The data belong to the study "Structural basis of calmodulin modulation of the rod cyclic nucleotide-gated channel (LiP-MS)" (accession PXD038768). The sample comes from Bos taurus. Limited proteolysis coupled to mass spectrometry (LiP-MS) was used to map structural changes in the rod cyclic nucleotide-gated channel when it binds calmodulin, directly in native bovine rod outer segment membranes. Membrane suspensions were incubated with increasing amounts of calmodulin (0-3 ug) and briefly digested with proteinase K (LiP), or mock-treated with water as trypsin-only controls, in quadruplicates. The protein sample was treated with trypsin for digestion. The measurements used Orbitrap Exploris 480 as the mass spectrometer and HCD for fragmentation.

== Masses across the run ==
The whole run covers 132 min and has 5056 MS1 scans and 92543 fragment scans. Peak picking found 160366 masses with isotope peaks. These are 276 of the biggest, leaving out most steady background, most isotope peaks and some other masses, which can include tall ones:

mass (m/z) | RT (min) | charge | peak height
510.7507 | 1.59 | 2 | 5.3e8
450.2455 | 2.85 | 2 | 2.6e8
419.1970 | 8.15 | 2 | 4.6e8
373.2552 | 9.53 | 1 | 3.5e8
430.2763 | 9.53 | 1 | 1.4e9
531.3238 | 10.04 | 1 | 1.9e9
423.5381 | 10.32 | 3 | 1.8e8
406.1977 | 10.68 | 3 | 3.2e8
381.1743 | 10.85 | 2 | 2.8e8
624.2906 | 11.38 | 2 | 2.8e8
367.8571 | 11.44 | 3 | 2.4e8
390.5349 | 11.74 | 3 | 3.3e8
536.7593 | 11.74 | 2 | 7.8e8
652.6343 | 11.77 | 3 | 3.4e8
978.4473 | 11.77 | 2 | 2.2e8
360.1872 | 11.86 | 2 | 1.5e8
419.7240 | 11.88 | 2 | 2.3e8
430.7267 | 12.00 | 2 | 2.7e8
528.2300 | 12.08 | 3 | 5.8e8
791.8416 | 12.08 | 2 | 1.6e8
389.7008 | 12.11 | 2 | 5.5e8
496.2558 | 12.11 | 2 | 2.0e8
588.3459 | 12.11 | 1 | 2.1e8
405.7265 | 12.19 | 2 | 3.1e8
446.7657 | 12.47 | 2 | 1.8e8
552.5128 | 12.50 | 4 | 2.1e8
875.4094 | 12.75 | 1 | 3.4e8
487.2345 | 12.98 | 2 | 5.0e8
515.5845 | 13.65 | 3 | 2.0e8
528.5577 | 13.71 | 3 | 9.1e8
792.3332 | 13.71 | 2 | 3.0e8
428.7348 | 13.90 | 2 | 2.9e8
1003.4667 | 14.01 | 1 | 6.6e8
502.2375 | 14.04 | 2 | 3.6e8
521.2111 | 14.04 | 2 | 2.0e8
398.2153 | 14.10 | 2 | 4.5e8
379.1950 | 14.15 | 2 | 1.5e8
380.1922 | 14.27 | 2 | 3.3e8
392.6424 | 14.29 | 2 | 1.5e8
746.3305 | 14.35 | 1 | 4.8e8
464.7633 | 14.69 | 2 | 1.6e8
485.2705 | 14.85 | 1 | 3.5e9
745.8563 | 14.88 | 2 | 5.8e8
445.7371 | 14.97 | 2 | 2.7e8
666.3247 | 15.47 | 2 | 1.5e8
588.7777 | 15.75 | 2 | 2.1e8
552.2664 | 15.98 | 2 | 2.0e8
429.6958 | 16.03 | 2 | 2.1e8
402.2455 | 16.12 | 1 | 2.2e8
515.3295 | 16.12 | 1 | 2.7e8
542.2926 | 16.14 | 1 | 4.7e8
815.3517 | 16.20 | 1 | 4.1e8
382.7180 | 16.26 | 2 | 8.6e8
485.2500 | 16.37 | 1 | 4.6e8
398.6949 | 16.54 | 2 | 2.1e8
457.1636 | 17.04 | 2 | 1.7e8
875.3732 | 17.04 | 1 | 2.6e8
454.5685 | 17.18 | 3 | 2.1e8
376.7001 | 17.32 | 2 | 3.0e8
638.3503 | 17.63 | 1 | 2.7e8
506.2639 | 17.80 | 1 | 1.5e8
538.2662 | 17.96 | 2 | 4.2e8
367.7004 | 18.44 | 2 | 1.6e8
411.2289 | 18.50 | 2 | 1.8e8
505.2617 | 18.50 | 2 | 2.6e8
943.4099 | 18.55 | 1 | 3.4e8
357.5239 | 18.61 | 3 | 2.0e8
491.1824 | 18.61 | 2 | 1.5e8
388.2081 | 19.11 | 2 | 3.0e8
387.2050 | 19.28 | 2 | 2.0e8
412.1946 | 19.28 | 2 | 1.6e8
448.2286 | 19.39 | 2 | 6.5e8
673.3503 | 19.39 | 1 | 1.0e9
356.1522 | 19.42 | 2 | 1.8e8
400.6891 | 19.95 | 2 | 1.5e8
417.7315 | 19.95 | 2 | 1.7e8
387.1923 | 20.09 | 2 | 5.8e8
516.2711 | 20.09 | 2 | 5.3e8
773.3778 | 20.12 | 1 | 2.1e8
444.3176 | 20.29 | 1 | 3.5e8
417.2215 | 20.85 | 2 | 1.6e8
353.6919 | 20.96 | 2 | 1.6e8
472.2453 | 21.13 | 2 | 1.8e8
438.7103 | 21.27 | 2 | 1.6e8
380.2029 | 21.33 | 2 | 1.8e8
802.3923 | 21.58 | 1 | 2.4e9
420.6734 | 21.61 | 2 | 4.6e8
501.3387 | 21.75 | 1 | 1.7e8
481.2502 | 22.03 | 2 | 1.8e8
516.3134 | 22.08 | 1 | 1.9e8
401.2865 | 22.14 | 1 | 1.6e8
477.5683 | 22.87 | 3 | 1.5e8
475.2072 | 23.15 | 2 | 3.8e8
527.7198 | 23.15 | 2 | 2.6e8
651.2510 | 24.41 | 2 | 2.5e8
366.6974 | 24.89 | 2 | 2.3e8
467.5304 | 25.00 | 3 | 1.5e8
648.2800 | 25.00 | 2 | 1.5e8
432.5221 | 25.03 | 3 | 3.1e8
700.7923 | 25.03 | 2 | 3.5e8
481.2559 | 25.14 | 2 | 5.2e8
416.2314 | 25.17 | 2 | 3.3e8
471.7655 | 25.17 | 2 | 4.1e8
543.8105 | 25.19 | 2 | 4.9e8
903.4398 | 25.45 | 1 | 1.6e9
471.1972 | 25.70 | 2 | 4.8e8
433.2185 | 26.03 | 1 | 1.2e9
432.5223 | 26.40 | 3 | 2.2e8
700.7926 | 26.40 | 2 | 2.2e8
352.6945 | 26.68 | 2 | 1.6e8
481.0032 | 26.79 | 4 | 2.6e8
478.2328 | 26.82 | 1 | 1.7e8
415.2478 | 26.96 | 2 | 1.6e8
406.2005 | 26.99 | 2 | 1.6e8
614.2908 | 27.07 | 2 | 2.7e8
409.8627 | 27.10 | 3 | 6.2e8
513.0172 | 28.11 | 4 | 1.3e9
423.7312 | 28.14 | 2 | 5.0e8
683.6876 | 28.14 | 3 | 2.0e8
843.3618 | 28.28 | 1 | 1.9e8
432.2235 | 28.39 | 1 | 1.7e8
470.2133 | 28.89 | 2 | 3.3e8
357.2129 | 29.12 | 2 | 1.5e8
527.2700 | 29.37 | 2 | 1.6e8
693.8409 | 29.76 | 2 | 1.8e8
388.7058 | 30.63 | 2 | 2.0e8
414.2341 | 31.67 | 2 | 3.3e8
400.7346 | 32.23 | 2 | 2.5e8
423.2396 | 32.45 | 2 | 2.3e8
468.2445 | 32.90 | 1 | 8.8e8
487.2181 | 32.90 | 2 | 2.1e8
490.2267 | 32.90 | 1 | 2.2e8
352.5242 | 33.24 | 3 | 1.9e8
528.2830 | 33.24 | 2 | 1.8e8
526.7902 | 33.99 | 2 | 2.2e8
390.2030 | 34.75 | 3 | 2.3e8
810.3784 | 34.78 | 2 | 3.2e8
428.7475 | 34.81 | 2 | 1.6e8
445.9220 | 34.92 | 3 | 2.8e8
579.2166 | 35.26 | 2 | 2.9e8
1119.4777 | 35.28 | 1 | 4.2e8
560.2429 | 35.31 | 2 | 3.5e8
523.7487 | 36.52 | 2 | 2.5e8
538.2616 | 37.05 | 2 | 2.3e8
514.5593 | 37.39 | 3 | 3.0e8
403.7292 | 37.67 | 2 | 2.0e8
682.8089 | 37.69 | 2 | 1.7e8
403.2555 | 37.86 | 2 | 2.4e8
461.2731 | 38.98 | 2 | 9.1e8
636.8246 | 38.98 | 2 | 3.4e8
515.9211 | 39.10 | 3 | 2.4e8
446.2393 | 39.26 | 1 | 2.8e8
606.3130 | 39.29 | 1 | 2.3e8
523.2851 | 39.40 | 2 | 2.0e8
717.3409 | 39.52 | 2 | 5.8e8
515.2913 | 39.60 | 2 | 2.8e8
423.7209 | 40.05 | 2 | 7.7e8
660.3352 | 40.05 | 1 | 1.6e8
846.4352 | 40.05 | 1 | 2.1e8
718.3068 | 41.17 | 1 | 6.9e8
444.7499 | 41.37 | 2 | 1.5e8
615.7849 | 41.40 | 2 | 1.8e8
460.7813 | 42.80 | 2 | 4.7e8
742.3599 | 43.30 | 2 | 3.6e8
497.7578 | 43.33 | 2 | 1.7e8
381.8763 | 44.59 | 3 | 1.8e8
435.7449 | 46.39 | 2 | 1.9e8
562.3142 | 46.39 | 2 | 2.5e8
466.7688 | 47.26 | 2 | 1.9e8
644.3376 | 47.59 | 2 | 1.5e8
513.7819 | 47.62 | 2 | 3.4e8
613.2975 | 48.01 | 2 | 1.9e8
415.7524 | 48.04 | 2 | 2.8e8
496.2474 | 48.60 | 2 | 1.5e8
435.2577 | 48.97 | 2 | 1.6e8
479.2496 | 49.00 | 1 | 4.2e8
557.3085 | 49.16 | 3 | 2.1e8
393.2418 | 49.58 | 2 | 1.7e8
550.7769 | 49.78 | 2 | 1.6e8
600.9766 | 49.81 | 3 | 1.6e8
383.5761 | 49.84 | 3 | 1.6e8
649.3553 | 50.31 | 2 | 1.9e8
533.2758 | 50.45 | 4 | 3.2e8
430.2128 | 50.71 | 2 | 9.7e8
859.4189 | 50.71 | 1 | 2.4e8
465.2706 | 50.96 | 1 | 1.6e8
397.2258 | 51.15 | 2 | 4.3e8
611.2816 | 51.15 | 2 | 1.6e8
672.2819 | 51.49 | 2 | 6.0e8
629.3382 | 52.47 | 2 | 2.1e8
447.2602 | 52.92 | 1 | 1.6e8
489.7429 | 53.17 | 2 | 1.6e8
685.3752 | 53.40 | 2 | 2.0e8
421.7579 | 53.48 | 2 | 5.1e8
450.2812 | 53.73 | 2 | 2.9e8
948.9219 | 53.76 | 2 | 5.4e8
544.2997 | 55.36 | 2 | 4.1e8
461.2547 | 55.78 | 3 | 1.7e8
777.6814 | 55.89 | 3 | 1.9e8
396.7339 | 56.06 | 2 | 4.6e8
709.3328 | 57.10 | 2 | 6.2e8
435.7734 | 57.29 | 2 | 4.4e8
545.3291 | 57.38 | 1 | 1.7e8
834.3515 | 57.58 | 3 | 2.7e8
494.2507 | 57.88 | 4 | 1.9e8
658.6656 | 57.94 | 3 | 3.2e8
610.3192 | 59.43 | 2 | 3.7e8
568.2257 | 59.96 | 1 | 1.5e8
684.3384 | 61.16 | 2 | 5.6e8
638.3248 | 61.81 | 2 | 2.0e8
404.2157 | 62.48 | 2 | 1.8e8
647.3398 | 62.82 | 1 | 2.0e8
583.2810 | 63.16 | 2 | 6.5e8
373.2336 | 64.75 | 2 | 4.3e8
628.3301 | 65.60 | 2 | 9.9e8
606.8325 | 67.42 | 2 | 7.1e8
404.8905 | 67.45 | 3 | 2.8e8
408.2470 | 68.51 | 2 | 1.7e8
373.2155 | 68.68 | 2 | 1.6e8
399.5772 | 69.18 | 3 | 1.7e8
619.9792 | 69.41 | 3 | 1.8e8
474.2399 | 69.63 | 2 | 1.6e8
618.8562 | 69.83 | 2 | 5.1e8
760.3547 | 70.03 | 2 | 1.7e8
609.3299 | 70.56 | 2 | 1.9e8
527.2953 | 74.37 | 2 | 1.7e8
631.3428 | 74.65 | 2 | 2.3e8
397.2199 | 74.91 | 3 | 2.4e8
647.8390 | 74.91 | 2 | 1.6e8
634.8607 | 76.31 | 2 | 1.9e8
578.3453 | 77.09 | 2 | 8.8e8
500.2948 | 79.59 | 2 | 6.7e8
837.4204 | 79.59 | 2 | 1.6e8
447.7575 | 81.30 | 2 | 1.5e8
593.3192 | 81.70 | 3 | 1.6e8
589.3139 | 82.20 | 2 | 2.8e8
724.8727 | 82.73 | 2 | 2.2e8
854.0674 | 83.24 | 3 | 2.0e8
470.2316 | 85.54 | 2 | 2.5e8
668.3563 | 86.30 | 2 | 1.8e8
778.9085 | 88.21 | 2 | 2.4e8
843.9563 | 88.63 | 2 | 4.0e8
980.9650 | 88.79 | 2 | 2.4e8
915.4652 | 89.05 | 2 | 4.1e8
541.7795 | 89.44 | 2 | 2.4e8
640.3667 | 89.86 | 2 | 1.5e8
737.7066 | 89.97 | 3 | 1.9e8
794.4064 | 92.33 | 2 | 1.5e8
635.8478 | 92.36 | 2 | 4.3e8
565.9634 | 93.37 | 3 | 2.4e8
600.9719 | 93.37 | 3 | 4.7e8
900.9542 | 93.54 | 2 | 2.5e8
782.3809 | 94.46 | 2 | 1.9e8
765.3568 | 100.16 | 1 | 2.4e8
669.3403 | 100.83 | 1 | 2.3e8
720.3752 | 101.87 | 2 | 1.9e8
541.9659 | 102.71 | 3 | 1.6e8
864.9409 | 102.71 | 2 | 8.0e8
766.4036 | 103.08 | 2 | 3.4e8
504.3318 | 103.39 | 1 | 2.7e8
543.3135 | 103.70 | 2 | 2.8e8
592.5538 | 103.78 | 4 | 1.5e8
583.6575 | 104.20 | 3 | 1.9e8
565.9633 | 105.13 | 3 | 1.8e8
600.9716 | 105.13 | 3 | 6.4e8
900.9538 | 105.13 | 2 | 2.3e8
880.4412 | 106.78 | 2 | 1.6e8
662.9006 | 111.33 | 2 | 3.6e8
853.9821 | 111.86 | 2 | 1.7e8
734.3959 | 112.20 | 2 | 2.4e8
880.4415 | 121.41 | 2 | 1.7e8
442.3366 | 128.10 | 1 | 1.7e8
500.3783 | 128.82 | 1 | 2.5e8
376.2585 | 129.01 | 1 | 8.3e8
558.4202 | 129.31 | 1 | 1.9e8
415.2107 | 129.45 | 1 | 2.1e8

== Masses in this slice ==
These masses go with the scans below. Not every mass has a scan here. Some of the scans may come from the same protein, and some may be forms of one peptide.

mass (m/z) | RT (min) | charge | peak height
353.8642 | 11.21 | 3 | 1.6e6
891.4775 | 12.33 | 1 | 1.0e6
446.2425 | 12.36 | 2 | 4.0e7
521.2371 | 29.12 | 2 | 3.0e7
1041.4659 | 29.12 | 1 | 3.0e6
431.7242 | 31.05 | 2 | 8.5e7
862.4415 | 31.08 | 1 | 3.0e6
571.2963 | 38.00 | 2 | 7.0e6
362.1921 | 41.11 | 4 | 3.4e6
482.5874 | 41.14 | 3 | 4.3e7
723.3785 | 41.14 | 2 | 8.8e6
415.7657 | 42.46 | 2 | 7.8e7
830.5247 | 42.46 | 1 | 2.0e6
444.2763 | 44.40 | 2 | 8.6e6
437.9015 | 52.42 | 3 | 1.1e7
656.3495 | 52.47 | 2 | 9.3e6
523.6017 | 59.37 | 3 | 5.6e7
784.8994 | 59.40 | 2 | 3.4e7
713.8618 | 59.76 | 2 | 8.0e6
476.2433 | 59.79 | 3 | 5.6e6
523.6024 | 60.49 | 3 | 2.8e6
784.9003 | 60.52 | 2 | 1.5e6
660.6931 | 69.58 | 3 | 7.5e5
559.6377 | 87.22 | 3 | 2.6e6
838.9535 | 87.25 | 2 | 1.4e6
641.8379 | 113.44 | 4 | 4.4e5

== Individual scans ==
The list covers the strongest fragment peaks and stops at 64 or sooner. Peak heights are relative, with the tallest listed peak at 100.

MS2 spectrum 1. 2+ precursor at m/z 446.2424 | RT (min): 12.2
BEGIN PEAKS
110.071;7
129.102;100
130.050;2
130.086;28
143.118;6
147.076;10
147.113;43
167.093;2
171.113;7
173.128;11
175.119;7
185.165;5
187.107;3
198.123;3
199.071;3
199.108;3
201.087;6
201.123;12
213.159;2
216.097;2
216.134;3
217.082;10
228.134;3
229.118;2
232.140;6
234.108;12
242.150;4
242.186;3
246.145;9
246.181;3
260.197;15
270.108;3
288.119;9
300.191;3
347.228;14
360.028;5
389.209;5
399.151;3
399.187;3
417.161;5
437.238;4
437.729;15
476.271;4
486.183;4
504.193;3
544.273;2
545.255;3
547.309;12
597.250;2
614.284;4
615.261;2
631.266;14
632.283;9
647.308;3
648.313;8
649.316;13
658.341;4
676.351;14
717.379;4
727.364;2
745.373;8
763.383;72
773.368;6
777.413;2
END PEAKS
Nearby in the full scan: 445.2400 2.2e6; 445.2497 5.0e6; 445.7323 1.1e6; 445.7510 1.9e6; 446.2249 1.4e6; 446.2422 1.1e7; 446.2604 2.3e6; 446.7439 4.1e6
Best candidate: KSEAESLK, almost certain
Source protein: Guanine nucleotide-binding protein subunit beta-5 (GNB5, A0AAA9TXR3)
Fragment matches:
mz,ion
129.102,y1-H2O
130.086,y1-NH3
147.113,y1
173.128,internal SL-CO
198.123,b2-H2O
199.071,internal SE-H2O
199.108,b2-NH3
201.087,internal EA
201.123,internal SL
216.134,b2
217.082,internal SE
242.186,y2-H2O
260.197,y2
270.108,internal SEA-H2O
288.119,internal SEA
347.228,y3
399.187,b4-NH3
417.161,internal SEAE
437.238,parent-H2O^2+
437.729,parent-NH3^2+
476.271,y4
545.255,b5
547.309,y5
614.284,b6-H2O
615.261,b6-NH3
632.283,b6
658.341,y6-H2O
676.351,y6
717.379,a7
727.364,b7-H2O
745.373,b7
763.383,y7

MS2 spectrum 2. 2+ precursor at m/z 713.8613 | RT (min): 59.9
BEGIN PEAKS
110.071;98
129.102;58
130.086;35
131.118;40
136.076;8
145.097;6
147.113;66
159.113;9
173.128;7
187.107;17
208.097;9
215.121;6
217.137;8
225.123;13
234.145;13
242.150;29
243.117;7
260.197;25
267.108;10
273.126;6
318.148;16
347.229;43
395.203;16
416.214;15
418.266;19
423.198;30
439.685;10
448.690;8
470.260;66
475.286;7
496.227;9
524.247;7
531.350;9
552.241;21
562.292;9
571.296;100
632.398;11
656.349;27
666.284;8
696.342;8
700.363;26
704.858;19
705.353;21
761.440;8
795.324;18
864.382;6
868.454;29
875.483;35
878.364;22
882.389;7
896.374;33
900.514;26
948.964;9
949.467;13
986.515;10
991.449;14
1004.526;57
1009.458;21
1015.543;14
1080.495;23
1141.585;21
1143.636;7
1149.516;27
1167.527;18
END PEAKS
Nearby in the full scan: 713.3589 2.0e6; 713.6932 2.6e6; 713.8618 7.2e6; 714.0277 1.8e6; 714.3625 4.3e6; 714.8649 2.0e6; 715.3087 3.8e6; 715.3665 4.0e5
Best candidate: DGLHENETLASLK, almost certain
Source protein: Guanine nucleotide-binding protein subunit beta-5 (GNB5, A0AAA9TXR3)
Fragment matches:
mz,ion
110.071,imm. H
129.102,y1-H2O
130.086,y1-NH3
147.113,y1
260.197,y2
267.108,internal HE
347.229,y3
395.203,a4
418.266,y4
423.198,b4
439.685,b8-H2O^2+
448.690,b8^2+
496.227,b9-H2O^2+
524.247,a5
531.350,y5
552.241,b5
562.292,y10-H2O^2+
571.296,y10^2+
632.398,y6
656.349,y12^2+
666.284,b6
704.858,parent-H2O^2+
705.353,parent-NH3^2+
761.440,y7
795.324,b7
875.483,y8
878.364,b8-H2O
896.374,b8
986.515,y9-H2O
991.449,b9-H2O
1004.526,y9
1009.458,b9
1080.495,b10
1141.585,y10
1149.516,b11-H2O
1167.527,b11

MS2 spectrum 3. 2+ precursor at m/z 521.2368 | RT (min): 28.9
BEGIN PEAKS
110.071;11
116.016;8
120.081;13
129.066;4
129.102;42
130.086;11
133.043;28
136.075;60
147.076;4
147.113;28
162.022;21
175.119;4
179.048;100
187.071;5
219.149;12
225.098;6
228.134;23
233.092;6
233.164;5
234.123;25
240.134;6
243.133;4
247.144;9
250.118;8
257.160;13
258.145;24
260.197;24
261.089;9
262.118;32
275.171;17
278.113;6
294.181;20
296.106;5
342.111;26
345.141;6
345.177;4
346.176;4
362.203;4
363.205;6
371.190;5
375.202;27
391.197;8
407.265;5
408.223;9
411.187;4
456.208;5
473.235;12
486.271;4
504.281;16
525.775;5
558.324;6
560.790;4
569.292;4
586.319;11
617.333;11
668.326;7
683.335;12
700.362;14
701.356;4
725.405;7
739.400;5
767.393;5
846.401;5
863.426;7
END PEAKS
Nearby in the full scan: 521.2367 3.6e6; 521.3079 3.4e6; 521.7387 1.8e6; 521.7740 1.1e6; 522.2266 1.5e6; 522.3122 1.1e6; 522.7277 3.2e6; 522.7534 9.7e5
Best candidate: KSEQLNYC(cam), almost certain
Source protein: Guanine nucleotide-binding protein subunit beta-5 (GNB5, A0AAA9TXR3)
Fragment matches:
mz,ion
133.043,imm. C(cam)
136.075,imm. Y
179.048,y1
342.111,y2
345.141,internal SEQ
345.177,b3
371.190,internal EQL
391.197,internal LNY
456.208,b4-NH3
473.235,b4
558.324,a5
569.292,b5-NH3
586.319,b5
683.335,b6-NH3
700.362,b6
846.401,b7-NH3
863.426,b7

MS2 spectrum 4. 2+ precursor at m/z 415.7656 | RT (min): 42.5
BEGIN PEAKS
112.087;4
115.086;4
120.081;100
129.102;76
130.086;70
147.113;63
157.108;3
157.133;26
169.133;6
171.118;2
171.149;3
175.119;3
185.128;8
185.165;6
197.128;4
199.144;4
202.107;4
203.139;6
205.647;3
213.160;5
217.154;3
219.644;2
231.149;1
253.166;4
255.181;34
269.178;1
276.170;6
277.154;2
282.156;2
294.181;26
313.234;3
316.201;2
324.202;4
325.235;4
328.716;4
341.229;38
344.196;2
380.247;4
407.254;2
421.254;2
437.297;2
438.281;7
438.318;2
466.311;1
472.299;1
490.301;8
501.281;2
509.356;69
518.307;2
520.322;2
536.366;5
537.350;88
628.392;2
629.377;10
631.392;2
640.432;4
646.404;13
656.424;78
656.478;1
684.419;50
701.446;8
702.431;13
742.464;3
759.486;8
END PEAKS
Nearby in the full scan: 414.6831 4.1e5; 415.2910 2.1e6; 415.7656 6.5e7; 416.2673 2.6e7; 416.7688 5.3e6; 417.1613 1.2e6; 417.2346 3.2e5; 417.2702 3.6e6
Best candidate: ALRPVFK, almost certain
Source protein: Guanine nucleotide-binding protein subunit beta-5 (GNB5, A0AAA9TXR3)
Fragment matches:
mz,ion
112.087,imm. R-NH3
120.081,imm. F
129.102,y1-H2O
130.086,y1-NH3
147.113,y1
157.133,a2
169.133,internal PV-CO
185.128,b2
197.128,internal PV
219.644,b4^2+
269.178,b5^2+
276.170,y2-H2O
277.154,y2-NH3
294.181,y2
313.234,a3
324.202,b3-NH3
341.229,b3
344.196,internal PVF
380.247,y6^2+
407.254,parent-NH3^2+
421.254,b4-NH3
438.281,b4
466.311,internal LRPV
490.301,y4
509.356,a5
520.322,b5-NH3
537.350,b5
629.377,y5-NH3
646.404,y5
656.424,a6
684.419,b6
742.464,y6-NH3
759.486,y6

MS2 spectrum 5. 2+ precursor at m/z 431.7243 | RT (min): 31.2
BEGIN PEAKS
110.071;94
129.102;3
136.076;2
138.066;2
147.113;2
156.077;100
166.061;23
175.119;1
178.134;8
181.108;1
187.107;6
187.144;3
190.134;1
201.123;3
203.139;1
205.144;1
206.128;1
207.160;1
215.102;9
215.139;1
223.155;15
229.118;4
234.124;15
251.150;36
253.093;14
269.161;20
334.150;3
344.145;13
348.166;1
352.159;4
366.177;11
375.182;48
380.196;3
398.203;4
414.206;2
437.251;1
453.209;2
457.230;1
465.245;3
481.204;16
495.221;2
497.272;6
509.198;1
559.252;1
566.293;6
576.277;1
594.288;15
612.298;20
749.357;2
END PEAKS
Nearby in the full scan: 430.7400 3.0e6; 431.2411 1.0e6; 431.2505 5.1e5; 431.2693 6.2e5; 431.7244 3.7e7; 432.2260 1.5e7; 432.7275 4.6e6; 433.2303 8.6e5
Best candidate: LHDVELH, almost certain
Source protein: Guanine nucleotide-binding protein subunit beta-5 (GNB5, A0AAA9TXR3)
Fragment matches:
mz,ion
110.071,imm. H
138.066,y1-H2O
156.077,y1
187.107,internal DV-CO
201.123,internal VE-CO
215.102,internal DV
223.155,a2
229.118,internal VE
251.150,b2
253.093,internal HD
269.161,y2
344.145,internal DVE
348.166,b3-H2O
352.159,internal HDV
366.177,b3
375.182,y6^2+
380.196,y3-H2O
398.203,y3
437.251,a4
457.230,internal DVEL
465.245,b4
481.204,internal HDVE
497.272,y4
566.293,a5
576.277,b5-H2O
594.288,b5
612.298,y5
749.357,y6

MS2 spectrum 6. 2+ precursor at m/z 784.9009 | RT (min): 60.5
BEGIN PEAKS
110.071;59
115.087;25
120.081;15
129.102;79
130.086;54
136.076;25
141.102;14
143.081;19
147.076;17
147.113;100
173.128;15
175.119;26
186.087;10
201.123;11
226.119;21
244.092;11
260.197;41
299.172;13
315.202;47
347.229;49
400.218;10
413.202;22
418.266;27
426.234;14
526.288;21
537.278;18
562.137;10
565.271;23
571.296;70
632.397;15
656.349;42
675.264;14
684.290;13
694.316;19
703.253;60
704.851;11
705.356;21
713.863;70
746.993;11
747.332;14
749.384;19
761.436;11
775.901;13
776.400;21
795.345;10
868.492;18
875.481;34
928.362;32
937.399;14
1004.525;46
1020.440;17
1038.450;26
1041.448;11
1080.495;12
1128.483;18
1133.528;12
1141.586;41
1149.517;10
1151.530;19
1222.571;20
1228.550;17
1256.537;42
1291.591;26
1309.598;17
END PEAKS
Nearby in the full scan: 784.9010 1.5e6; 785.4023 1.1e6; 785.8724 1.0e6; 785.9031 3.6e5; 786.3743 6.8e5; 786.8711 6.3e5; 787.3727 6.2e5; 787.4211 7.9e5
Relative to scan 2, this peptide measures about 142.08 Da heavier. Recurring here: scan 2's y4, y6, y7, y8, y9, y10, y10^2+ and y12^2+. Moved by the same mass: that scan's b4 to 565.271 (b6 here), b5 to 694.316 (b7 here), b7 to 937.399 (b9 here), b8 to 1038.450 (b10 here), b9 to 1151.530 (b11 here).
Best candidate: AADGLHENETLASLK, almost certain
Source protein: Guanine nucleotide-binding protein subunit beta-5 (GNB5, A0AAA9TXR3)
Fragment matches:
mz,ion
110.071,imm. H
115.087,a2
129.102,y1-H2O
130.086,y1-NH3
143.081,b2
147.113,y1
173.128,internal SL-CO
201.123,internal SL
244.092,internal EN
260.197,y2
347.229,y3
418.266,y4
537.278,a6
565.271,b6
571.296,y10^2+
632.397,y6
656.349,y12^2+
694.316,b7
704.851,y13-H2O^2+
705.356,y13-NH3^2+
713.863,y13^2+
749.384,y14^2+
761.436,y7
775.901,parent-H2O^2+
776.400,parent-H2O^2+ isotope
875.481,y8
937.399,b9
1004.525,y9
1020.440,b10-H2O
1038.450,b10
1133.528,b11-H2O
1141.586,y10
1151.530,b11
1222.571,b12
1291.591,b13-H2O
1309.598,b13

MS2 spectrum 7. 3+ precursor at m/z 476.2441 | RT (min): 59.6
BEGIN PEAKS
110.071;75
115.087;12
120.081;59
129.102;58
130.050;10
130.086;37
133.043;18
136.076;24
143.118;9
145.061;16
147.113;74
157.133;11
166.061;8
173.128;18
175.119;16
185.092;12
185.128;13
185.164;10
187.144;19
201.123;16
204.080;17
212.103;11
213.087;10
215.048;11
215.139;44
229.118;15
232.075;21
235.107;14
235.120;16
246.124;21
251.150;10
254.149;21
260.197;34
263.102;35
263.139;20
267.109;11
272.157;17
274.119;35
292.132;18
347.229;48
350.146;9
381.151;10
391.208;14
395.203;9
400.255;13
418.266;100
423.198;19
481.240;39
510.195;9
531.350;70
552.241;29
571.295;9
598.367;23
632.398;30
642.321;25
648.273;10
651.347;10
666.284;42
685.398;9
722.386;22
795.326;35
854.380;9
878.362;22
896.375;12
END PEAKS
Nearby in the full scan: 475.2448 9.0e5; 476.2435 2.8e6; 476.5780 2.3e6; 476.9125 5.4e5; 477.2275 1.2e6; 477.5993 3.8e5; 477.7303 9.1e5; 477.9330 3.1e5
Same neutral mass as scan 2, in a different charge state and at about the same time. Shared peaks include scan 2's b8, y1, y2, y3, y4, y5, y6 and y10^2+.
Best candidate: DGLHENETLASLK, almost certain
Source protein: Guanine nucleotide-binding protein subunit beta-5 (GNB5, A0AAA9TXR3)
Fragment matches:
mz,ion
110.071,imm. H
129.102,y1-H2O
130.086,y1-NH3
145.061,a2
147.113,y1
157.133,internal LA-CO
185.128,internal LA
187.144,internal TL-CO
201.123,y4-NH3^2+
212.103,b4^2+
215.139,internal TL
251.150,internal LH
260.197,y2
267.109,internal HE
347.229,y3
381.151,internal HEN
395.203,a4
400.255,y4-H2O
418.266,y4
423.198,b4
510.195,internal HENE
531.350,y5
552.241,b5
571.295,y10^2+
632.398,y6
648.273,b6-H2O
666.284,b6
795.326,b7
878.362,b8-H2O
896.375,b8

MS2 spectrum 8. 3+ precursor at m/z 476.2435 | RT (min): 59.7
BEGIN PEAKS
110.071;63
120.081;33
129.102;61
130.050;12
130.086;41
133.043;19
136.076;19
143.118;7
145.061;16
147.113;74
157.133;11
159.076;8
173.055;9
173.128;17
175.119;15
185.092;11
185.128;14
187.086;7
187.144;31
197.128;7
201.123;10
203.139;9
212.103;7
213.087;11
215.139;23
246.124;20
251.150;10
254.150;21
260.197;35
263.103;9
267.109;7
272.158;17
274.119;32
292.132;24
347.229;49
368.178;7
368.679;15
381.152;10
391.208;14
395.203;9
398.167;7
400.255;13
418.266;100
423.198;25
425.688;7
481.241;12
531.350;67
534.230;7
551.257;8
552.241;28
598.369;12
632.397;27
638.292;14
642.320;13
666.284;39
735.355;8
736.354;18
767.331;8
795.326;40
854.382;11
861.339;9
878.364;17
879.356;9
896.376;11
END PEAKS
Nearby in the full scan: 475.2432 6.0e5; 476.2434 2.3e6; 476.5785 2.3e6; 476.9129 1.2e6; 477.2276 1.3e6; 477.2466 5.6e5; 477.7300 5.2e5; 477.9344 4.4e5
Same neutral mass as scan 2, in a different charge state and at about the same time. Shared peaks include scan 2's b7, b8, y1, y2, y3, y4, y5 and y6.
Best candidate: DGLHENETLASLK, almost certain
Source protein: Guanine nucleotide-binding protein subunit beta-5 (GNB5, A0AAA9TXR3)
Fragment matches:
mz,ion
110.071,imm. H
129.102,y1-H2O
130.086,y1-NH3
145.061,a2
147.113,y1
157.133,internal LA-CO
159.076,internal AS
173.055,b2
185.128,internal LA
187.144,internal TL-CO
197.128,internal TL-H2O
201.123,y4-NH3^2+
212.103,b4^2+
215.139,internal TL
251.150,internal LH
254.150,internal LAS-H2O
260.197,y2
267.109,internal HE
272.158,internal LAS
347.229,y3
381.152,internal HEN
395.203,a4
398.167,b7^2+
400.255,y4-H2O
418.266,y4
423.198,b4
531.350,y5
534.230,b5-H2O
552.241,b5
632.397,y6
638.292,a6
666.284,b6
767.331,a7
795.326,b7
878.364,b8-H2O
879.356,b8-NH3
896.376,b8

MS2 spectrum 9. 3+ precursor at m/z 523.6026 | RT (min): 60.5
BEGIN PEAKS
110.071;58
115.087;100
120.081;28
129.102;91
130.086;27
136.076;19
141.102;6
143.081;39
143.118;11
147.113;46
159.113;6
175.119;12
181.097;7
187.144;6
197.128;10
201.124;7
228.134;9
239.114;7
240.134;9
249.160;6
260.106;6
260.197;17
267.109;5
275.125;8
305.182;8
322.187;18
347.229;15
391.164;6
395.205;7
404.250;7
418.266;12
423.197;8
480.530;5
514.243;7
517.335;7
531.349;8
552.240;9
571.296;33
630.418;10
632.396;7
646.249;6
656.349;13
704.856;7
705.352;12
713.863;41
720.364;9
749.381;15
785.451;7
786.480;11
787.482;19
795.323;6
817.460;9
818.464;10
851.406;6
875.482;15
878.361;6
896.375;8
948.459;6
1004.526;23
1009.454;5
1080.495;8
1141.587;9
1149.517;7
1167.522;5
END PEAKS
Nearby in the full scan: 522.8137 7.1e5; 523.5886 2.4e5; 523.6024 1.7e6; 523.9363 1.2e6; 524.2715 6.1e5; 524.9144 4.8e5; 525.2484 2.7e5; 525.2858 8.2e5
Same neutral mass as scan 6, at another charge and at about the same time. Shared peaks include that scan's y6, y8, y9, y10, y10^2+, y12^2+, y13^2+ and y14^2+.
Best candidate: AADGLHENETLASLK, almost certain
Source protein: Guanine nucleotide-binding protein subunit beta-5 (GNB5, A0AAA9TXR3)
Fragment matches:
mz,ion
110.071,imm. H
115.087,a2
129.102,y1-H2O
130.086,y1-NH3
143.081,b2
147.113,y1
201.124,y4-NH3^2+
239.114,internal HE-CO
260.197,y2
267.109,internal HE
347.229,y3
418.266,y4
423.197,internal DGLH
531.349,y5
571.296,y10^2+
632.396,y6
656.349,y12^2+
704.856,y13-H2O^2+
705.352,y13-NH3^2+
713.863,y13^2+
749.381,y14^2+
875.482,y8
1004.526,y9
1141.587,y10

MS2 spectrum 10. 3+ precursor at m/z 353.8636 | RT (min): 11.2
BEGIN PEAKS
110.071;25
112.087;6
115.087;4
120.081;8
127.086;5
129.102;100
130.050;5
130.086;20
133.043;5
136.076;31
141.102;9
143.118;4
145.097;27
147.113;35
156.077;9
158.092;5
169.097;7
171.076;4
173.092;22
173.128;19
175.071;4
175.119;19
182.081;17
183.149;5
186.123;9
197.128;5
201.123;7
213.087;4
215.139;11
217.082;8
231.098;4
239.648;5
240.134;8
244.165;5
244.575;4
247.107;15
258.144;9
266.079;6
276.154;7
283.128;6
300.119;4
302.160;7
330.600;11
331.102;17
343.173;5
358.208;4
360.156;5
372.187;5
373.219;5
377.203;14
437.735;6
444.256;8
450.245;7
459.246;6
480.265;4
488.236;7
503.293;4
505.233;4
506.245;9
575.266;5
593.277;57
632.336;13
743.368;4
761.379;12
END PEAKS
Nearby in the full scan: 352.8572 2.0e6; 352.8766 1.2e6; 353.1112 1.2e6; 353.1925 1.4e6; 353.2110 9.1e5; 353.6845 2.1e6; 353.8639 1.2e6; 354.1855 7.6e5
Best candidate: GKLEEERAK, almost certain
Source protein: Guanine nucleotide-binding protein subunit beta-5 (GNB5, A0AAA9TXR3)
Fragment matches:
mz,ion
112.087,imm. R-NH3
129.102,y1-H2O
130.086,y1-NH3
141.102,b3-H2O^2+
147.113,y1
169.097,b2-NH3
186.123,b2
201.123,y2-NH3
372.187,y6-H2O^2+
437.735,y7^2+
503.293,y4
632.336,y5
743.368,y6-H2O
761.379,y6

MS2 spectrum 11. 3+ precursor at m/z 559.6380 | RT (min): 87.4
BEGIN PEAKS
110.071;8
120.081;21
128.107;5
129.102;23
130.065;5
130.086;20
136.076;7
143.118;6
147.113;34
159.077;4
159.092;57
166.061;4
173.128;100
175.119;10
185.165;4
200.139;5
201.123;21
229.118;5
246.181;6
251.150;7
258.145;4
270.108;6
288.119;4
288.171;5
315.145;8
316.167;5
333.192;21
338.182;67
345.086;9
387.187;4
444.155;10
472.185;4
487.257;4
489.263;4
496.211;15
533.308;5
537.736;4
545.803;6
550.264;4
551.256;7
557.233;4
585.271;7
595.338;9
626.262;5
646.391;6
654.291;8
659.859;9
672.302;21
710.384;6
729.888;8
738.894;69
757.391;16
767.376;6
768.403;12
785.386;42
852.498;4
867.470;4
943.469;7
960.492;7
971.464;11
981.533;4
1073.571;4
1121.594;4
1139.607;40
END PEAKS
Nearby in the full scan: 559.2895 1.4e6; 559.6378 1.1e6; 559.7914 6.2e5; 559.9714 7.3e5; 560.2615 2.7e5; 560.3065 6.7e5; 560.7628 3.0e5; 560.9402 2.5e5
Best candidate: SIGTEVIGTLRPDYR, almost certain
Source protein: Hepatic and glial cell adhesion molecule (HEPACAM, A4FUY1)
Fragment matches:
mz,ion
136.076,imm. Y
173.128,a2
175.119,y1
201.123,b2
258.145,b3
270.108,internal GTE-H2O
288.119,internal GTE
338.182,y2
387.187,internal GTEV
489.263,y8^2+
545.803,y9^2+
550.264,y4
595.338,y10^2+
659.859,y11^2+
710.384,y12^2+
729.888,y13-H2O^2+
738.894,y13^2+
960.492,y8-NH3
1073.571,y9-NH3

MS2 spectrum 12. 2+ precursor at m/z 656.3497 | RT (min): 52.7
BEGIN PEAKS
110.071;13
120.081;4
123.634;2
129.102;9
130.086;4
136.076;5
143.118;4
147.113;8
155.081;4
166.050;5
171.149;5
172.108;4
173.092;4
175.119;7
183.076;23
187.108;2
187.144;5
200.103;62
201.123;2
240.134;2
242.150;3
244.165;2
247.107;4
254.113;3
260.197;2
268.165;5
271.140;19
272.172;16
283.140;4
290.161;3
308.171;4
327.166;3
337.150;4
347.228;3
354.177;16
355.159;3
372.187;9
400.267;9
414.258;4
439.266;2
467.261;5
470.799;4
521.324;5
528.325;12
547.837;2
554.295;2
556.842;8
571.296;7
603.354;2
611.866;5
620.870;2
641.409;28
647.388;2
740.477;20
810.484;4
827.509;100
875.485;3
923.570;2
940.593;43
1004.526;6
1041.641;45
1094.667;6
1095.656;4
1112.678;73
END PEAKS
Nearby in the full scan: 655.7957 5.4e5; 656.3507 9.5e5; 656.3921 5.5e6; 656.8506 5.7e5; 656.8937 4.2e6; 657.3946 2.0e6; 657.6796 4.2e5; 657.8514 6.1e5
Relative to scan 2, this peptide measures about 115.02 Da lighter. Recurring here: scan 2's y1, y2, y3, y8, y9 and y10^2+. Moved by the same mass: that scan's b4 to 308.171 (b3 here).
Best candidate: GLHENETLASLK, more likely than not
Source protein: Guanine nucleotide-binding protein subunit beta-5 (GNB5, A0AAA9TXR3), if the peptide is right
Fragment matches:
mz,ion
110.071,imm. H
129.102,y1-H2O
130.086,y1-NH3
143.118,a2
147.113,y1
260.197,y2
290.161,b3-H2O
308.171,b3
347.228,y3
571.296,y10^2+
875.485,y8
1004.526,y9

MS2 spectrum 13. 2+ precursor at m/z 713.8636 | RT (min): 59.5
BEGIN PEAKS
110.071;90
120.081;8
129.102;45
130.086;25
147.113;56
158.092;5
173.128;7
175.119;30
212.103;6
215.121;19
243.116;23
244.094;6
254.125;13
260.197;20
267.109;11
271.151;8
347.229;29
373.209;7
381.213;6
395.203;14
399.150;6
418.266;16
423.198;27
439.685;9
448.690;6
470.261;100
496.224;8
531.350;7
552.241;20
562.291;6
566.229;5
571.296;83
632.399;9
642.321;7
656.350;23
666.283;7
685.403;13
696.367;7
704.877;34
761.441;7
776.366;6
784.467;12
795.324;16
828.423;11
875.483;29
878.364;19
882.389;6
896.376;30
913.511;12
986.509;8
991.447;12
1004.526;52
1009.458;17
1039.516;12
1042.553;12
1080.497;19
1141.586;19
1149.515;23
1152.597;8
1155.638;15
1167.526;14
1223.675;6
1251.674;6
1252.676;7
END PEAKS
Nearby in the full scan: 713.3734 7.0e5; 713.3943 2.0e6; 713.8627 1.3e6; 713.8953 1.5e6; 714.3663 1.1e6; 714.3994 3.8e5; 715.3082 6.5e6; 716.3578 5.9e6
The same neutral mass as scan 7, at another charge and at about the same time. Shared peaks include scan 7's b8, y1, y2, y3, y4, y5, y6 and y10^2+.
Best candidate: DGLHENETLASLK, almost certain
Source protein: Guanine nucleotide-binding protein subunit beta-5 (GNB5, A0AAA9TXR3)
Fragment matches:
mz,ion
110.071,imm. H
129.102,y1-H2O
130.086,y1-NH3
147.113,y1
244.094,internal EN
260.197,y2
267.109,internal HE
347.229,y3
373.209,internal TLAS
395.203,a4
418.266,y4
423.198,b4
439.685,b8-H2O^2+
448.690,b8^2+
496.224,b9-H2O^2+
531.350,y5
552.241,b5
562.291,y10-H2O^2+
571.296,y10^2+
632.399,y6
656.350,y12^2+
666.283,b6
761.441,y7
795.324,b7
875.483,y8
878.364,b8-H2O
896.376,b8
986.509,y9-H2O
991.447,b9-H2O
1004.526,y9
1009.458,b9
1080.497,b10
1141.586,y10
1149.515,b11-H2O
1167.526,b11

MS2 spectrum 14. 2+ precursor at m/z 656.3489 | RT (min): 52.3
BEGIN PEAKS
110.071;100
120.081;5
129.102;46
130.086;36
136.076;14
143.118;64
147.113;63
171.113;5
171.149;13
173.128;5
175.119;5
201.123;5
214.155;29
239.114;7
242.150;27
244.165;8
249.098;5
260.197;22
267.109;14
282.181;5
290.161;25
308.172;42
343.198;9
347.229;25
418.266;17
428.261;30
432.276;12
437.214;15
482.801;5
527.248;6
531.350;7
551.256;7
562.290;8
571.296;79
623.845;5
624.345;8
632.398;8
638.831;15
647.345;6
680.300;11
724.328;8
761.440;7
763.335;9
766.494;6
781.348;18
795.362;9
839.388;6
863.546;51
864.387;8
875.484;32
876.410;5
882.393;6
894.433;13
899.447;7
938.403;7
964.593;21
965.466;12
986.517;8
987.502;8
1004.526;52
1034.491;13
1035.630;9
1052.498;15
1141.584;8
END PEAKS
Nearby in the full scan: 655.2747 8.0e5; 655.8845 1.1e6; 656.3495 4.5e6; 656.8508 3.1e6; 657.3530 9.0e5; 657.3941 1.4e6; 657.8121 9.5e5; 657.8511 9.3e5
Compared with scan 2, the neutral mass is about 115.02 Da lighter. The peaks in common include that scan's y4, y5, y6, y7, y8, y9, y10 and y10^2+. Shifted by that mass: that scan's b4 to 308.172 (b3 here), b5 to 437.214 (b4 here), b6 to 551.256 (b5 here), b7 to 680.300 (b6 here), b8 to 781.348 (b7 here).
Best candidate: GLHENETLASLK, almost certain
Source protein: Guanine nucleotide-binding protein subunit beta-5 (GNB5, A0AAA9TXR3)
Fragment matches:
mz,ion
110.071,imm. H
129.102,y1-H2O
130.086,y1-NH3
143.118,a2
147.113,y1
171.113,b2
173.128,internal SL-CO
201.123,internal SL
239.114,internal HE-CO
249.098,internal HE-H2O
260.197,y2
267.109,internal HE
290.161,b3-H2O
308.172,b3
347.229,y3
418.266,y4
437.214,b4
531.350,y5
551.256,b5
562.290,y10-H2O^2+
571.296,y10^2+
632.398,y6
647.345,parent-H2O^2+
680.300,b6
761.440,y7
763.335,b7-H2O
781.348,b7
875.484,y8
894.433,b8
965.466,b9
986.517,y9-H2O
987.502,y9-NH3
1004.526,y9
1034.491,b10-H2O
1052.498,b10
1141.584,y10

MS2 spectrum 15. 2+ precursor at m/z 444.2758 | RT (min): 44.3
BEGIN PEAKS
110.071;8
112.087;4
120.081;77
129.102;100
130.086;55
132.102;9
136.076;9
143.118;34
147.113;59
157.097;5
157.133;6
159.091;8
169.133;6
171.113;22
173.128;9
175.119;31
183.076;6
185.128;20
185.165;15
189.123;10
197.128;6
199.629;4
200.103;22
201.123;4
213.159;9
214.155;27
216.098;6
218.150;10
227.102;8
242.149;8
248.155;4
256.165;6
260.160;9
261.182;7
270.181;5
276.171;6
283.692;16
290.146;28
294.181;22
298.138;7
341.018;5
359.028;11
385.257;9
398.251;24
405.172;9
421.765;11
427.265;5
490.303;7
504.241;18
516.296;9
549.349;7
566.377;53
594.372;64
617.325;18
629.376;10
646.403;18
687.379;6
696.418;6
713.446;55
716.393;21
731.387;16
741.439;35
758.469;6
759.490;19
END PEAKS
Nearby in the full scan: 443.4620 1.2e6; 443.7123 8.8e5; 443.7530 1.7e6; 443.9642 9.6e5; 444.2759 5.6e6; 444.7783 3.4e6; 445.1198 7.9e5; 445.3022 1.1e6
Compared with scan 4, the neutral mass is about 57.02 Da heavier. Recurring here: scan 4's y1, y2, y4, y5 and y6. Moved by the same mass, divided by the ion's charge: scan 4's b2 to 242.149, b3 to 398.251, b4^2+ to 248.155, b5 to 594.372, b6 to 741.439.
Best candidate: (cam)-ALRPVFK, more likely than not
Source protein: Guanine nucleotide-binding protein subunit beta-5 (GNB5, A0AAA9TXR3), if the peptide is right
Fragment matches:
mz,ion
112.087,imm. R-NH3
120.081,imm. F
129.102,y1-H2O
130.086,y1-NH3
147.113,y1
214.155,a2
242.149,b2
248.155,b4^2+
276.171,y2-H2O
294.181,y2
398.251,b3
490.303,y4
566.377,a5
594.372,b5
629.376,y5-NH3
646.403,y5
713.446,a6
741.439,b6
759.490,y6

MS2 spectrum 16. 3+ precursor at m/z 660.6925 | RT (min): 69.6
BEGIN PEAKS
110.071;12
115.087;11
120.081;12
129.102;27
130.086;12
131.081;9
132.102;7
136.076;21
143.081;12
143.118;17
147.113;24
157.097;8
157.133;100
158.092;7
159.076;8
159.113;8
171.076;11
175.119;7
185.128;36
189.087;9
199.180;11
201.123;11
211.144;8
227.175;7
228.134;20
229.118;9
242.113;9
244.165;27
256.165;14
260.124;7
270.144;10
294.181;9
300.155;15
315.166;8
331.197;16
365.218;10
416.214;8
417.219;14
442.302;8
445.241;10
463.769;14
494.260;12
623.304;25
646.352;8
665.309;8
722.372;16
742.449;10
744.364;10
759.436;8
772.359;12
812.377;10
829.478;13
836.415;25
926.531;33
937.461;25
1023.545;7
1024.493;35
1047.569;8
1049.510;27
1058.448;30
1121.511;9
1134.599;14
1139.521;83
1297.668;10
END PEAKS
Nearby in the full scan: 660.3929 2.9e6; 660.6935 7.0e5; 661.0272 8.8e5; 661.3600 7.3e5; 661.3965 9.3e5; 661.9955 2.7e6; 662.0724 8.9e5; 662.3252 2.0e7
Best candidate: AALLSVQYSSTSSDKPVVK, highly likely
Source protein: Hepatic and glial cell adhesion molecule (HEPACAM, A4FUY1)
Fragment matches:
mz,ion
115.087,a2
129.102,y1-H2O
130.086,y1-NH3
136.076,imm. Y
143.081,b2
147.113,y1
256.165,b3
442.302,y4
1047.569,y10
1134.599,y11
1297.668,y12

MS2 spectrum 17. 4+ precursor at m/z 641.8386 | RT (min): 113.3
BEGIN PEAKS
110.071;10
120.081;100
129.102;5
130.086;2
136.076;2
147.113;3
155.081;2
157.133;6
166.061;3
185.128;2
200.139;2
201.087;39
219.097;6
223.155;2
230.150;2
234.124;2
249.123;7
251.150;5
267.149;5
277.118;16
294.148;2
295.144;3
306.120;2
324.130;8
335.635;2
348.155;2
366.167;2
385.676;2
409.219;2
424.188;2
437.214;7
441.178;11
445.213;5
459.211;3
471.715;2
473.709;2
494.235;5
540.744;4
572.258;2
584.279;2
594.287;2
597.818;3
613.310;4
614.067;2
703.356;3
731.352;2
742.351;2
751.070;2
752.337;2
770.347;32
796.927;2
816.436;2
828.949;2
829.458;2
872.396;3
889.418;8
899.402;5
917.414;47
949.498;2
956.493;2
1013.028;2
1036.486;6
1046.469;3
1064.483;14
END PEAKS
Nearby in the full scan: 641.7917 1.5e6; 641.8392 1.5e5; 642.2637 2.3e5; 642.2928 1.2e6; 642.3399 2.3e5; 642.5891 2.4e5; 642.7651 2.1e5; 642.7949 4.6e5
Best candidate: LHDVELHQVAERVEALGQFVM(ox)K, highly likely
Source protein: Guanine nucleotide-binding protein subunit beta-5 (GNB5, A0AAA9TXR3)
Fragment matches:
mz,ion
110.071,imm. H
120.081,imm. F
129.102,y1-H2O
130.086,y1-NH3
147.113,y1
223.155,a2
230.150,y2-CH4SO
251.150,b2
277.118,y2-NH3
294.148,y2
594.287,b5
703.356,y12-NH3^2+
796.927,y14^2+
1013.028,b18^2+

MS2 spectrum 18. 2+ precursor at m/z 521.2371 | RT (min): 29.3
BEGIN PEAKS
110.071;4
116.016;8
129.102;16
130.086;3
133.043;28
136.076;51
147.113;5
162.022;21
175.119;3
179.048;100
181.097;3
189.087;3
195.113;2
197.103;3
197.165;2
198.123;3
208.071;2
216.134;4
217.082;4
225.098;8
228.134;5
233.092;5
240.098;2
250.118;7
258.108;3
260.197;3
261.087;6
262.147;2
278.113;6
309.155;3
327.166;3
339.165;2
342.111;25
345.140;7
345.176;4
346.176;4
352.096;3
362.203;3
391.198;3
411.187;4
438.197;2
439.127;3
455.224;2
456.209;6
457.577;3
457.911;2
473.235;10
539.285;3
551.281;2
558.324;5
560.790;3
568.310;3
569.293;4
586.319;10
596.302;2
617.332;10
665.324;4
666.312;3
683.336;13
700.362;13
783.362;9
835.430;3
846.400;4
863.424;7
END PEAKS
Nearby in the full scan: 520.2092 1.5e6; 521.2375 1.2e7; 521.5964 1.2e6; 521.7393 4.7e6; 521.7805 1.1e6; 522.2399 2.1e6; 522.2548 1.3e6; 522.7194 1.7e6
Same precursor as scan 3 and at about the same time. Recurring here: that scan's b3, b4, b5, b6, b7, y1 and y2.
Best candidate: KSEQLNYC(cam), almost certain
Source protein: Guanine nucleotide-binding protein subunit beta-5 (GNB5, A0AAA9TXR3)
Fragment matches:
mz,ion
133.043,imm. C(cam)
136.076,imm. Y
179.048,y1
189.087,internal SE-CO
198.123,b2-H2O
216.134,b2
217.082,internal SE
228.134,internal LN
240.098,internal EQ-H2O
250.118,internal NY-CO
258.108,internal EQ
278.113,internal NY
327.166,b3-H2O
342.111,y2
345.140,internal SEQ
345.176,b3
391.198,internal LNY
439.127,y3-NH3
455.224,b4-H2O
456.209,b4-NH3
473.235,b4
558.324,a5
568.310,b5-H2O
569.293,b5-NH3
586.319,b5
683.336,b6-NH3
700.362,b6
835.430,a7
846.400,b7-NH3
863.424,b7

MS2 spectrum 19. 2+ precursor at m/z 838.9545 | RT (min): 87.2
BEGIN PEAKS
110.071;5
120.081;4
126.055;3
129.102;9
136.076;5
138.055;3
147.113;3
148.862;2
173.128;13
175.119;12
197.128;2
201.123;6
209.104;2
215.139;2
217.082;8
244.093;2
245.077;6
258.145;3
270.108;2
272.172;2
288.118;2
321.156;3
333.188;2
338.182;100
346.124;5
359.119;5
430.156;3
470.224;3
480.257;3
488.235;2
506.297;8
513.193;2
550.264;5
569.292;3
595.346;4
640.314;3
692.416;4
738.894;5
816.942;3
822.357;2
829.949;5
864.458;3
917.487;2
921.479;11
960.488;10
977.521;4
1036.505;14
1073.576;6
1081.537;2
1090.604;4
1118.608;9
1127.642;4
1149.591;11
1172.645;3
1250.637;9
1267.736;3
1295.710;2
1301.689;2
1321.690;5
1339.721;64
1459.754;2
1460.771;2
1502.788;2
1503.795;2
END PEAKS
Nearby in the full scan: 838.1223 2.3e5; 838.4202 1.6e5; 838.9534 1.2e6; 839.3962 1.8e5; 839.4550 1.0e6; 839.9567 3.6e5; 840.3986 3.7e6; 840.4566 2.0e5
The same neutral mass as scan 11, at another charge and at about the same time. Recurring here: that scan's b2, b3, y1, y2, y4 and y13^2+.
Best candidate: SIGTEVIGTLRPDYR, almost certain
Source protein: Hepatic and glial cell adhesion molecule (HEPACAM, A4FUY1)
Fragment matches:
mz,ion
136.076,imm. Y
173.128,a2
175.119,y1
197.128,internal TL-H2O
201.123,b2
215.139,internal TL
258.145,b3
270.108,internal GTE-H2O
288.118,internal GTE
321.156,y2-NH3
338.182,y2
470.224,b5-H2O
480.257,y8-H2O^2+
488.235,b5
550.264,y4
569.292,b6-H2O
738.894,y13^2+
829.949,parent-H2O^2+
960.488,y8-NH3
977.521,y8
1073.576,y9-NH3
1090.604,y9
1127.642,b11
1172.645,y10-NH3
1301.689,y11-NH3
1339.721,b13
1459.754,y13-NH3
1502.788,b14
1503.795,b14 isotope

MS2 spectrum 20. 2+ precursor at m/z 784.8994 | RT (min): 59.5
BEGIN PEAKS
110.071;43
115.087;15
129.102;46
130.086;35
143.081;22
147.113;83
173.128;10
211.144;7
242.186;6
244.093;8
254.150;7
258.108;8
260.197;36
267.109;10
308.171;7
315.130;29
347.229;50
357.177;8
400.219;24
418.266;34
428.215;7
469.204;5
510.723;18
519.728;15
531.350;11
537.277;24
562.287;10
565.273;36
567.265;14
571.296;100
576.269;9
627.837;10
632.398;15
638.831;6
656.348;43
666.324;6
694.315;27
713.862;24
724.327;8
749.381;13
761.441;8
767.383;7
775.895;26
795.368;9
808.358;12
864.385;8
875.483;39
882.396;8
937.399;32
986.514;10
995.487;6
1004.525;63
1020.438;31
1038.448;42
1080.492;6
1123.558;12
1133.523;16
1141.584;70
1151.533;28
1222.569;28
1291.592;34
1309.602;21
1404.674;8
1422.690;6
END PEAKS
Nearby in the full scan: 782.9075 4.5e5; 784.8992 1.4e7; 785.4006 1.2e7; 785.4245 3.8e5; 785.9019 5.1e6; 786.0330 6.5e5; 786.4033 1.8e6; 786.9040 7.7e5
The same neutral mass as scan 9, in a different charge state. Shared peaks include scan 9's y6, y8, y9, y10, y10^2+, y12^2+, y13^2+ and y14^2+.
Best candidate: AADGLHENETLASLK, almost certain
Source protein: Guanine nucleotide-binding protein subunit beta-5 (GNB5, A0AAA9TXR3)
Fragment matches:
mz,ion
110.071,imm. H
115.087,a2
129.102,y1-H2O
130.086,y1-NH3
143.081,b2
147.113,y1
242.186,y2-H2O
244.093,internal EN
258.108,b3
260.197,y2
267.109,internal HE
308.171,internal GLH
315.130,b4
347.229,y3
357.177,internal ADGL
400.219,a5
418.266,y4
428.215,b5
469.204,b9^2+
510.723,b10-H2O^2+
519.728,b10^2+
531.350,y5
537.277,a6
562.287,y10-H2O^2+
565.273,b6
567.265,b11-H2O^2+
571.296,y10^2+
576.269,b11^2+
627.837,y11^2+
632.398,y6
656.348,y12^2+
666.324,a7
694.315,b7
713.862,y13^2+
749.381,y14^2+
761.441,y7
775.895,parent-H2O^2+
808.358,b8
875.483,y8
937.399,b9
986.514,y9-H2O
1004.525,y9
1020.438,b10-H2O
1038.448,b10
1133.523,b11-H2O
1141.584,y10
1151.533,b11
1222.569,b12
1291.592,b13-H2O
1309.602,b13
1404.674,b14-H2O
1422.690,b14

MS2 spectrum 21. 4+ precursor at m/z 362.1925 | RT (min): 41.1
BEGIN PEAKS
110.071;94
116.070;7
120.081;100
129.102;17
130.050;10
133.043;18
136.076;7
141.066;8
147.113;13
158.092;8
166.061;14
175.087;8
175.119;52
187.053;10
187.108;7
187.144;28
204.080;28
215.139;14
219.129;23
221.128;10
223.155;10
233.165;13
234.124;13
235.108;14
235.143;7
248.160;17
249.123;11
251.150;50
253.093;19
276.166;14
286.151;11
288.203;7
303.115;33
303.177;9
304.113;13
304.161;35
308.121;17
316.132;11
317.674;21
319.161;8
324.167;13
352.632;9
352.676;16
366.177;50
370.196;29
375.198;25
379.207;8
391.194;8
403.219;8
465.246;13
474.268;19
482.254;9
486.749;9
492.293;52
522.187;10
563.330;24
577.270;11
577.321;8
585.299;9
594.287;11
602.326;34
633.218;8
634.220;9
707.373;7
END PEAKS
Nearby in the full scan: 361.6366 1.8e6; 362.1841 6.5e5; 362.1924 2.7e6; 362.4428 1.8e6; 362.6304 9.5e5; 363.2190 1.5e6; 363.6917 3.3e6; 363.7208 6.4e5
Relative to scan 5, this peptide measures about 583.31 Da heavier. Recurring here: scan 5's b2, b3, b4 and b5.
Best candidate: LHDVELHQVAER, almost certain
Source protein: Guanine nucleotide-binding protein subunit beta-5 (GNB5, A0AAA9TXR3)
Fragment matches:
mz,ion
110.071,imm. H
158.092,y1-NH3
175.119,y1
223.155,a2
251.150,b2
286.151,y2-H2O
304.161,y2
366.177,b3
370.196,y6^2+
375.198,y3
379.207,internal LHQ
465.246,b4
474.268,y4
482.254,y8-H2O^2+
486.749,b8^2+
585.299,y5-NH3
594.287,b5
602.326,y5
707.373,b6

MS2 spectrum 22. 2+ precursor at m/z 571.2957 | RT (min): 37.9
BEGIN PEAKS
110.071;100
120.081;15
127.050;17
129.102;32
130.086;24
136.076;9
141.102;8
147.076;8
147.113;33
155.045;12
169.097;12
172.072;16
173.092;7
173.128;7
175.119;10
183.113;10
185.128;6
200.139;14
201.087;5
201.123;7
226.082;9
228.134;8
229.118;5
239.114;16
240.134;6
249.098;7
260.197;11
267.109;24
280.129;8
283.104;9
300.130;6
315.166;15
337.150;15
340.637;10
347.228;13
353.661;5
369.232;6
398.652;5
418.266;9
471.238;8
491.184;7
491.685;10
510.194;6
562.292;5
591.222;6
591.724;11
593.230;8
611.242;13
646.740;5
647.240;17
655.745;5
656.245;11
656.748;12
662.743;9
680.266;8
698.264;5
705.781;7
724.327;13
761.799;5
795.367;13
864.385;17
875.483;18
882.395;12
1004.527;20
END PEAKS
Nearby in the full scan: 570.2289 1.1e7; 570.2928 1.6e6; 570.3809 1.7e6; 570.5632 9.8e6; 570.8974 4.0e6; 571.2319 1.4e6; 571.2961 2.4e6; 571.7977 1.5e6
Compared with scan 14, this peptide measures about 170.11 Da lighter. Shared peaks include scan 14's y1, y2, y3, y4, y8 and y9. Shifted by that mass: scan 14's b4 to 267.109 (b2 here), b6 to 510.194 (b4 here), b7 to 611.242 (b5 here), b8 to 724.327 (b6 here), b9 to 795.367 (b7 here).
Best candidate: HENETLASLK, almost certain
Source protein: Guanine nucleotide-binding protein subunit beta-5 (GNB5, A0AAA9TXR3)
Fragment matches:
mz,ion
110.071,imm. H
129.102,y1-H2O
130.086,y1-NH3
147.113,y1
173.128,internal SL-CO
183.113,internal SL-H2O
185.128,internal LA
201.123,internal SL
239.114,a2
249.098,b2-H2O
260.197,y2
267.109,b2
347.228,y3
353.661,b6-H2O^2+
418.266,y4
510.194,b4
562.292,parent-H2O^2+
593.230,b5-H2O
611.242,b5
724.327,b6
795.367,b7
864.385,b8-H2O
875.483,y8
882.395,b8
1004.527,y9

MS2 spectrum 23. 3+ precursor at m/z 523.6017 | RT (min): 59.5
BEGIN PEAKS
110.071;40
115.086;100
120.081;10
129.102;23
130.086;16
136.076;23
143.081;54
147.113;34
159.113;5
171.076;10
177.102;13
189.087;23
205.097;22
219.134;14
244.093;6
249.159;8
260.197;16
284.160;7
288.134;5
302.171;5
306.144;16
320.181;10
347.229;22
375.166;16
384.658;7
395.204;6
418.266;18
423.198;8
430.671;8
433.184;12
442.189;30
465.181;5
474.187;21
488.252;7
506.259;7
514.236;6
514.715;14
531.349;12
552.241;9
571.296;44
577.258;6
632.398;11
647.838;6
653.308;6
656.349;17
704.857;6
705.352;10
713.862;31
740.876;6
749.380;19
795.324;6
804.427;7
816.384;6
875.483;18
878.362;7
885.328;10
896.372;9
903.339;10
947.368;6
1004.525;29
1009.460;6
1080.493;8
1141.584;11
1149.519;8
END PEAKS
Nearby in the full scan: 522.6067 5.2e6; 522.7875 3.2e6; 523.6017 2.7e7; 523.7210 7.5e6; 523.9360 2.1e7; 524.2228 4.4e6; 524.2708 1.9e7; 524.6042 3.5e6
The same neutral mass as scan 20, in a different charge state and at about the same time. The peaks in common include that scan's y6, y8, y9, y10, y10^2+, y12^2+, y13^2+ and y14^2+.
Best candidate: AADGLHENETLASLK, almost certain
Source protein: Guanine nucleotide-binding protein subunit beta-5 (GNB5, A0AAA9TXR3)
Fragment matches:
mz,ion
110.071,imm. H
115.086,a2
129.102,y1-H2O
130.086,y1-NH3
143.081,b2
147.113,y1
244.093,internal EN
260.197,y2
347.229,y3
418.266,y4
423.198,internal DGLH
474.187,internal ENET
531.349,y5
571.296,y10^2+
632.398,y6
647.838,y12-NH3^2+
656.349,y12^2+
704.857,y13-H2O^2+
705.352,y13-NH3^2+
713.862,y13^2+
749.380,y14^2+
875.483,y8
1004.525,y9
1141.584,y10

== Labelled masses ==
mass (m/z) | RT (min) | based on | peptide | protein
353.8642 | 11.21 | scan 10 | GKLEEERAK | GNB5
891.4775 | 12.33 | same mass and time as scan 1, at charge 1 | KSEAESLK | GNB5
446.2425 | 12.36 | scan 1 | KSEAESLK | GNB5
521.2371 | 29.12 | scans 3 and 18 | KSEQLNYC(cam) | GNB5
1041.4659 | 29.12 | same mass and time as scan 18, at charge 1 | KSEQLNYC(cam) | GNB5
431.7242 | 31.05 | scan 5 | LHDVELH | GNB5
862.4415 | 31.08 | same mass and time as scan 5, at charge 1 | LHDVELH | GNB5
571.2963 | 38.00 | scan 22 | HENETLASLK | GNB5
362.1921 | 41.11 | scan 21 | LHDVELHQVAER | GNB5
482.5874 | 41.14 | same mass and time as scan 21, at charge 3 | LHDVELHQVAER | GNB5
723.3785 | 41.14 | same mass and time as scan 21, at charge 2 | LHDVELHQVAER | GNB5
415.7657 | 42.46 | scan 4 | ALRPVFK | GNB5
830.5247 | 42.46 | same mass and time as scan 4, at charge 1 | ALRPVFK | GNB5
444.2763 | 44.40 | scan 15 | (cam)-ALRPVFK (uncertain) | GNB5, if the peptide is right
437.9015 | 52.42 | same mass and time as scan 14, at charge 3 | GLHENETLASLK | GNB5
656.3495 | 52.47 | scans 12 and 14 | GLHENETLASLK | GNB5
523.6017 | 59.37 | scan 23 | AADGLHENETLASLK | GNB5
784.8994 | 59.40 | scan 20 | AADGLHENETLASLK | GNB5
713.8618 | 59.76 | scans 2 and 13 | DGLHENETLASLK | GNB5
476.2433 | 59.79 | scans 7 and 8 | DGLHENETLASLK | GNB5
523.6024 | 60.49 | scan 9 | AADGLHENETLASLK | GNB5
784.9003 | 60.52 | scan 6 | AADGLHENETLASLK | GNB5
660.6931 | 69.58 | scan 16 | AALLSVQYSSTSSDKPVVK | HEPACAM
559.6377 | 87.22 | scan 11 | SIGTEVIGTLRPDYR | HEPACAM
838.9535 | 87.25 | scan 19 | SIGTEVIGTLRPDYR | HEPACAM
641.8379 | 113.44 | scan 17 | LHDVELHQVAERVEALGQFVM(ox)K | GNB5

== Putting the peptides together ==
- Scans 1, 2, 3, 4, 5, 6, 7, 8, 9, 10, 13, 14, 17, 18, 20, 21, 22 and 23: 11 peptides of Guanine nucleotide-binding protein subunit beta-5 (GNB5, A0AAA9TXR3). These scans cover residues 21-35 and 43-95 of its 394 residues. Scans 12 and 15 may belong here too.
- Scans 11, 16 and 19: 2 peptides of Hepatic and glial cell adhesion molecule (HEPACAM, A4FUY1). These scans cover residues 50-68 and 82-96 of its 418 residues.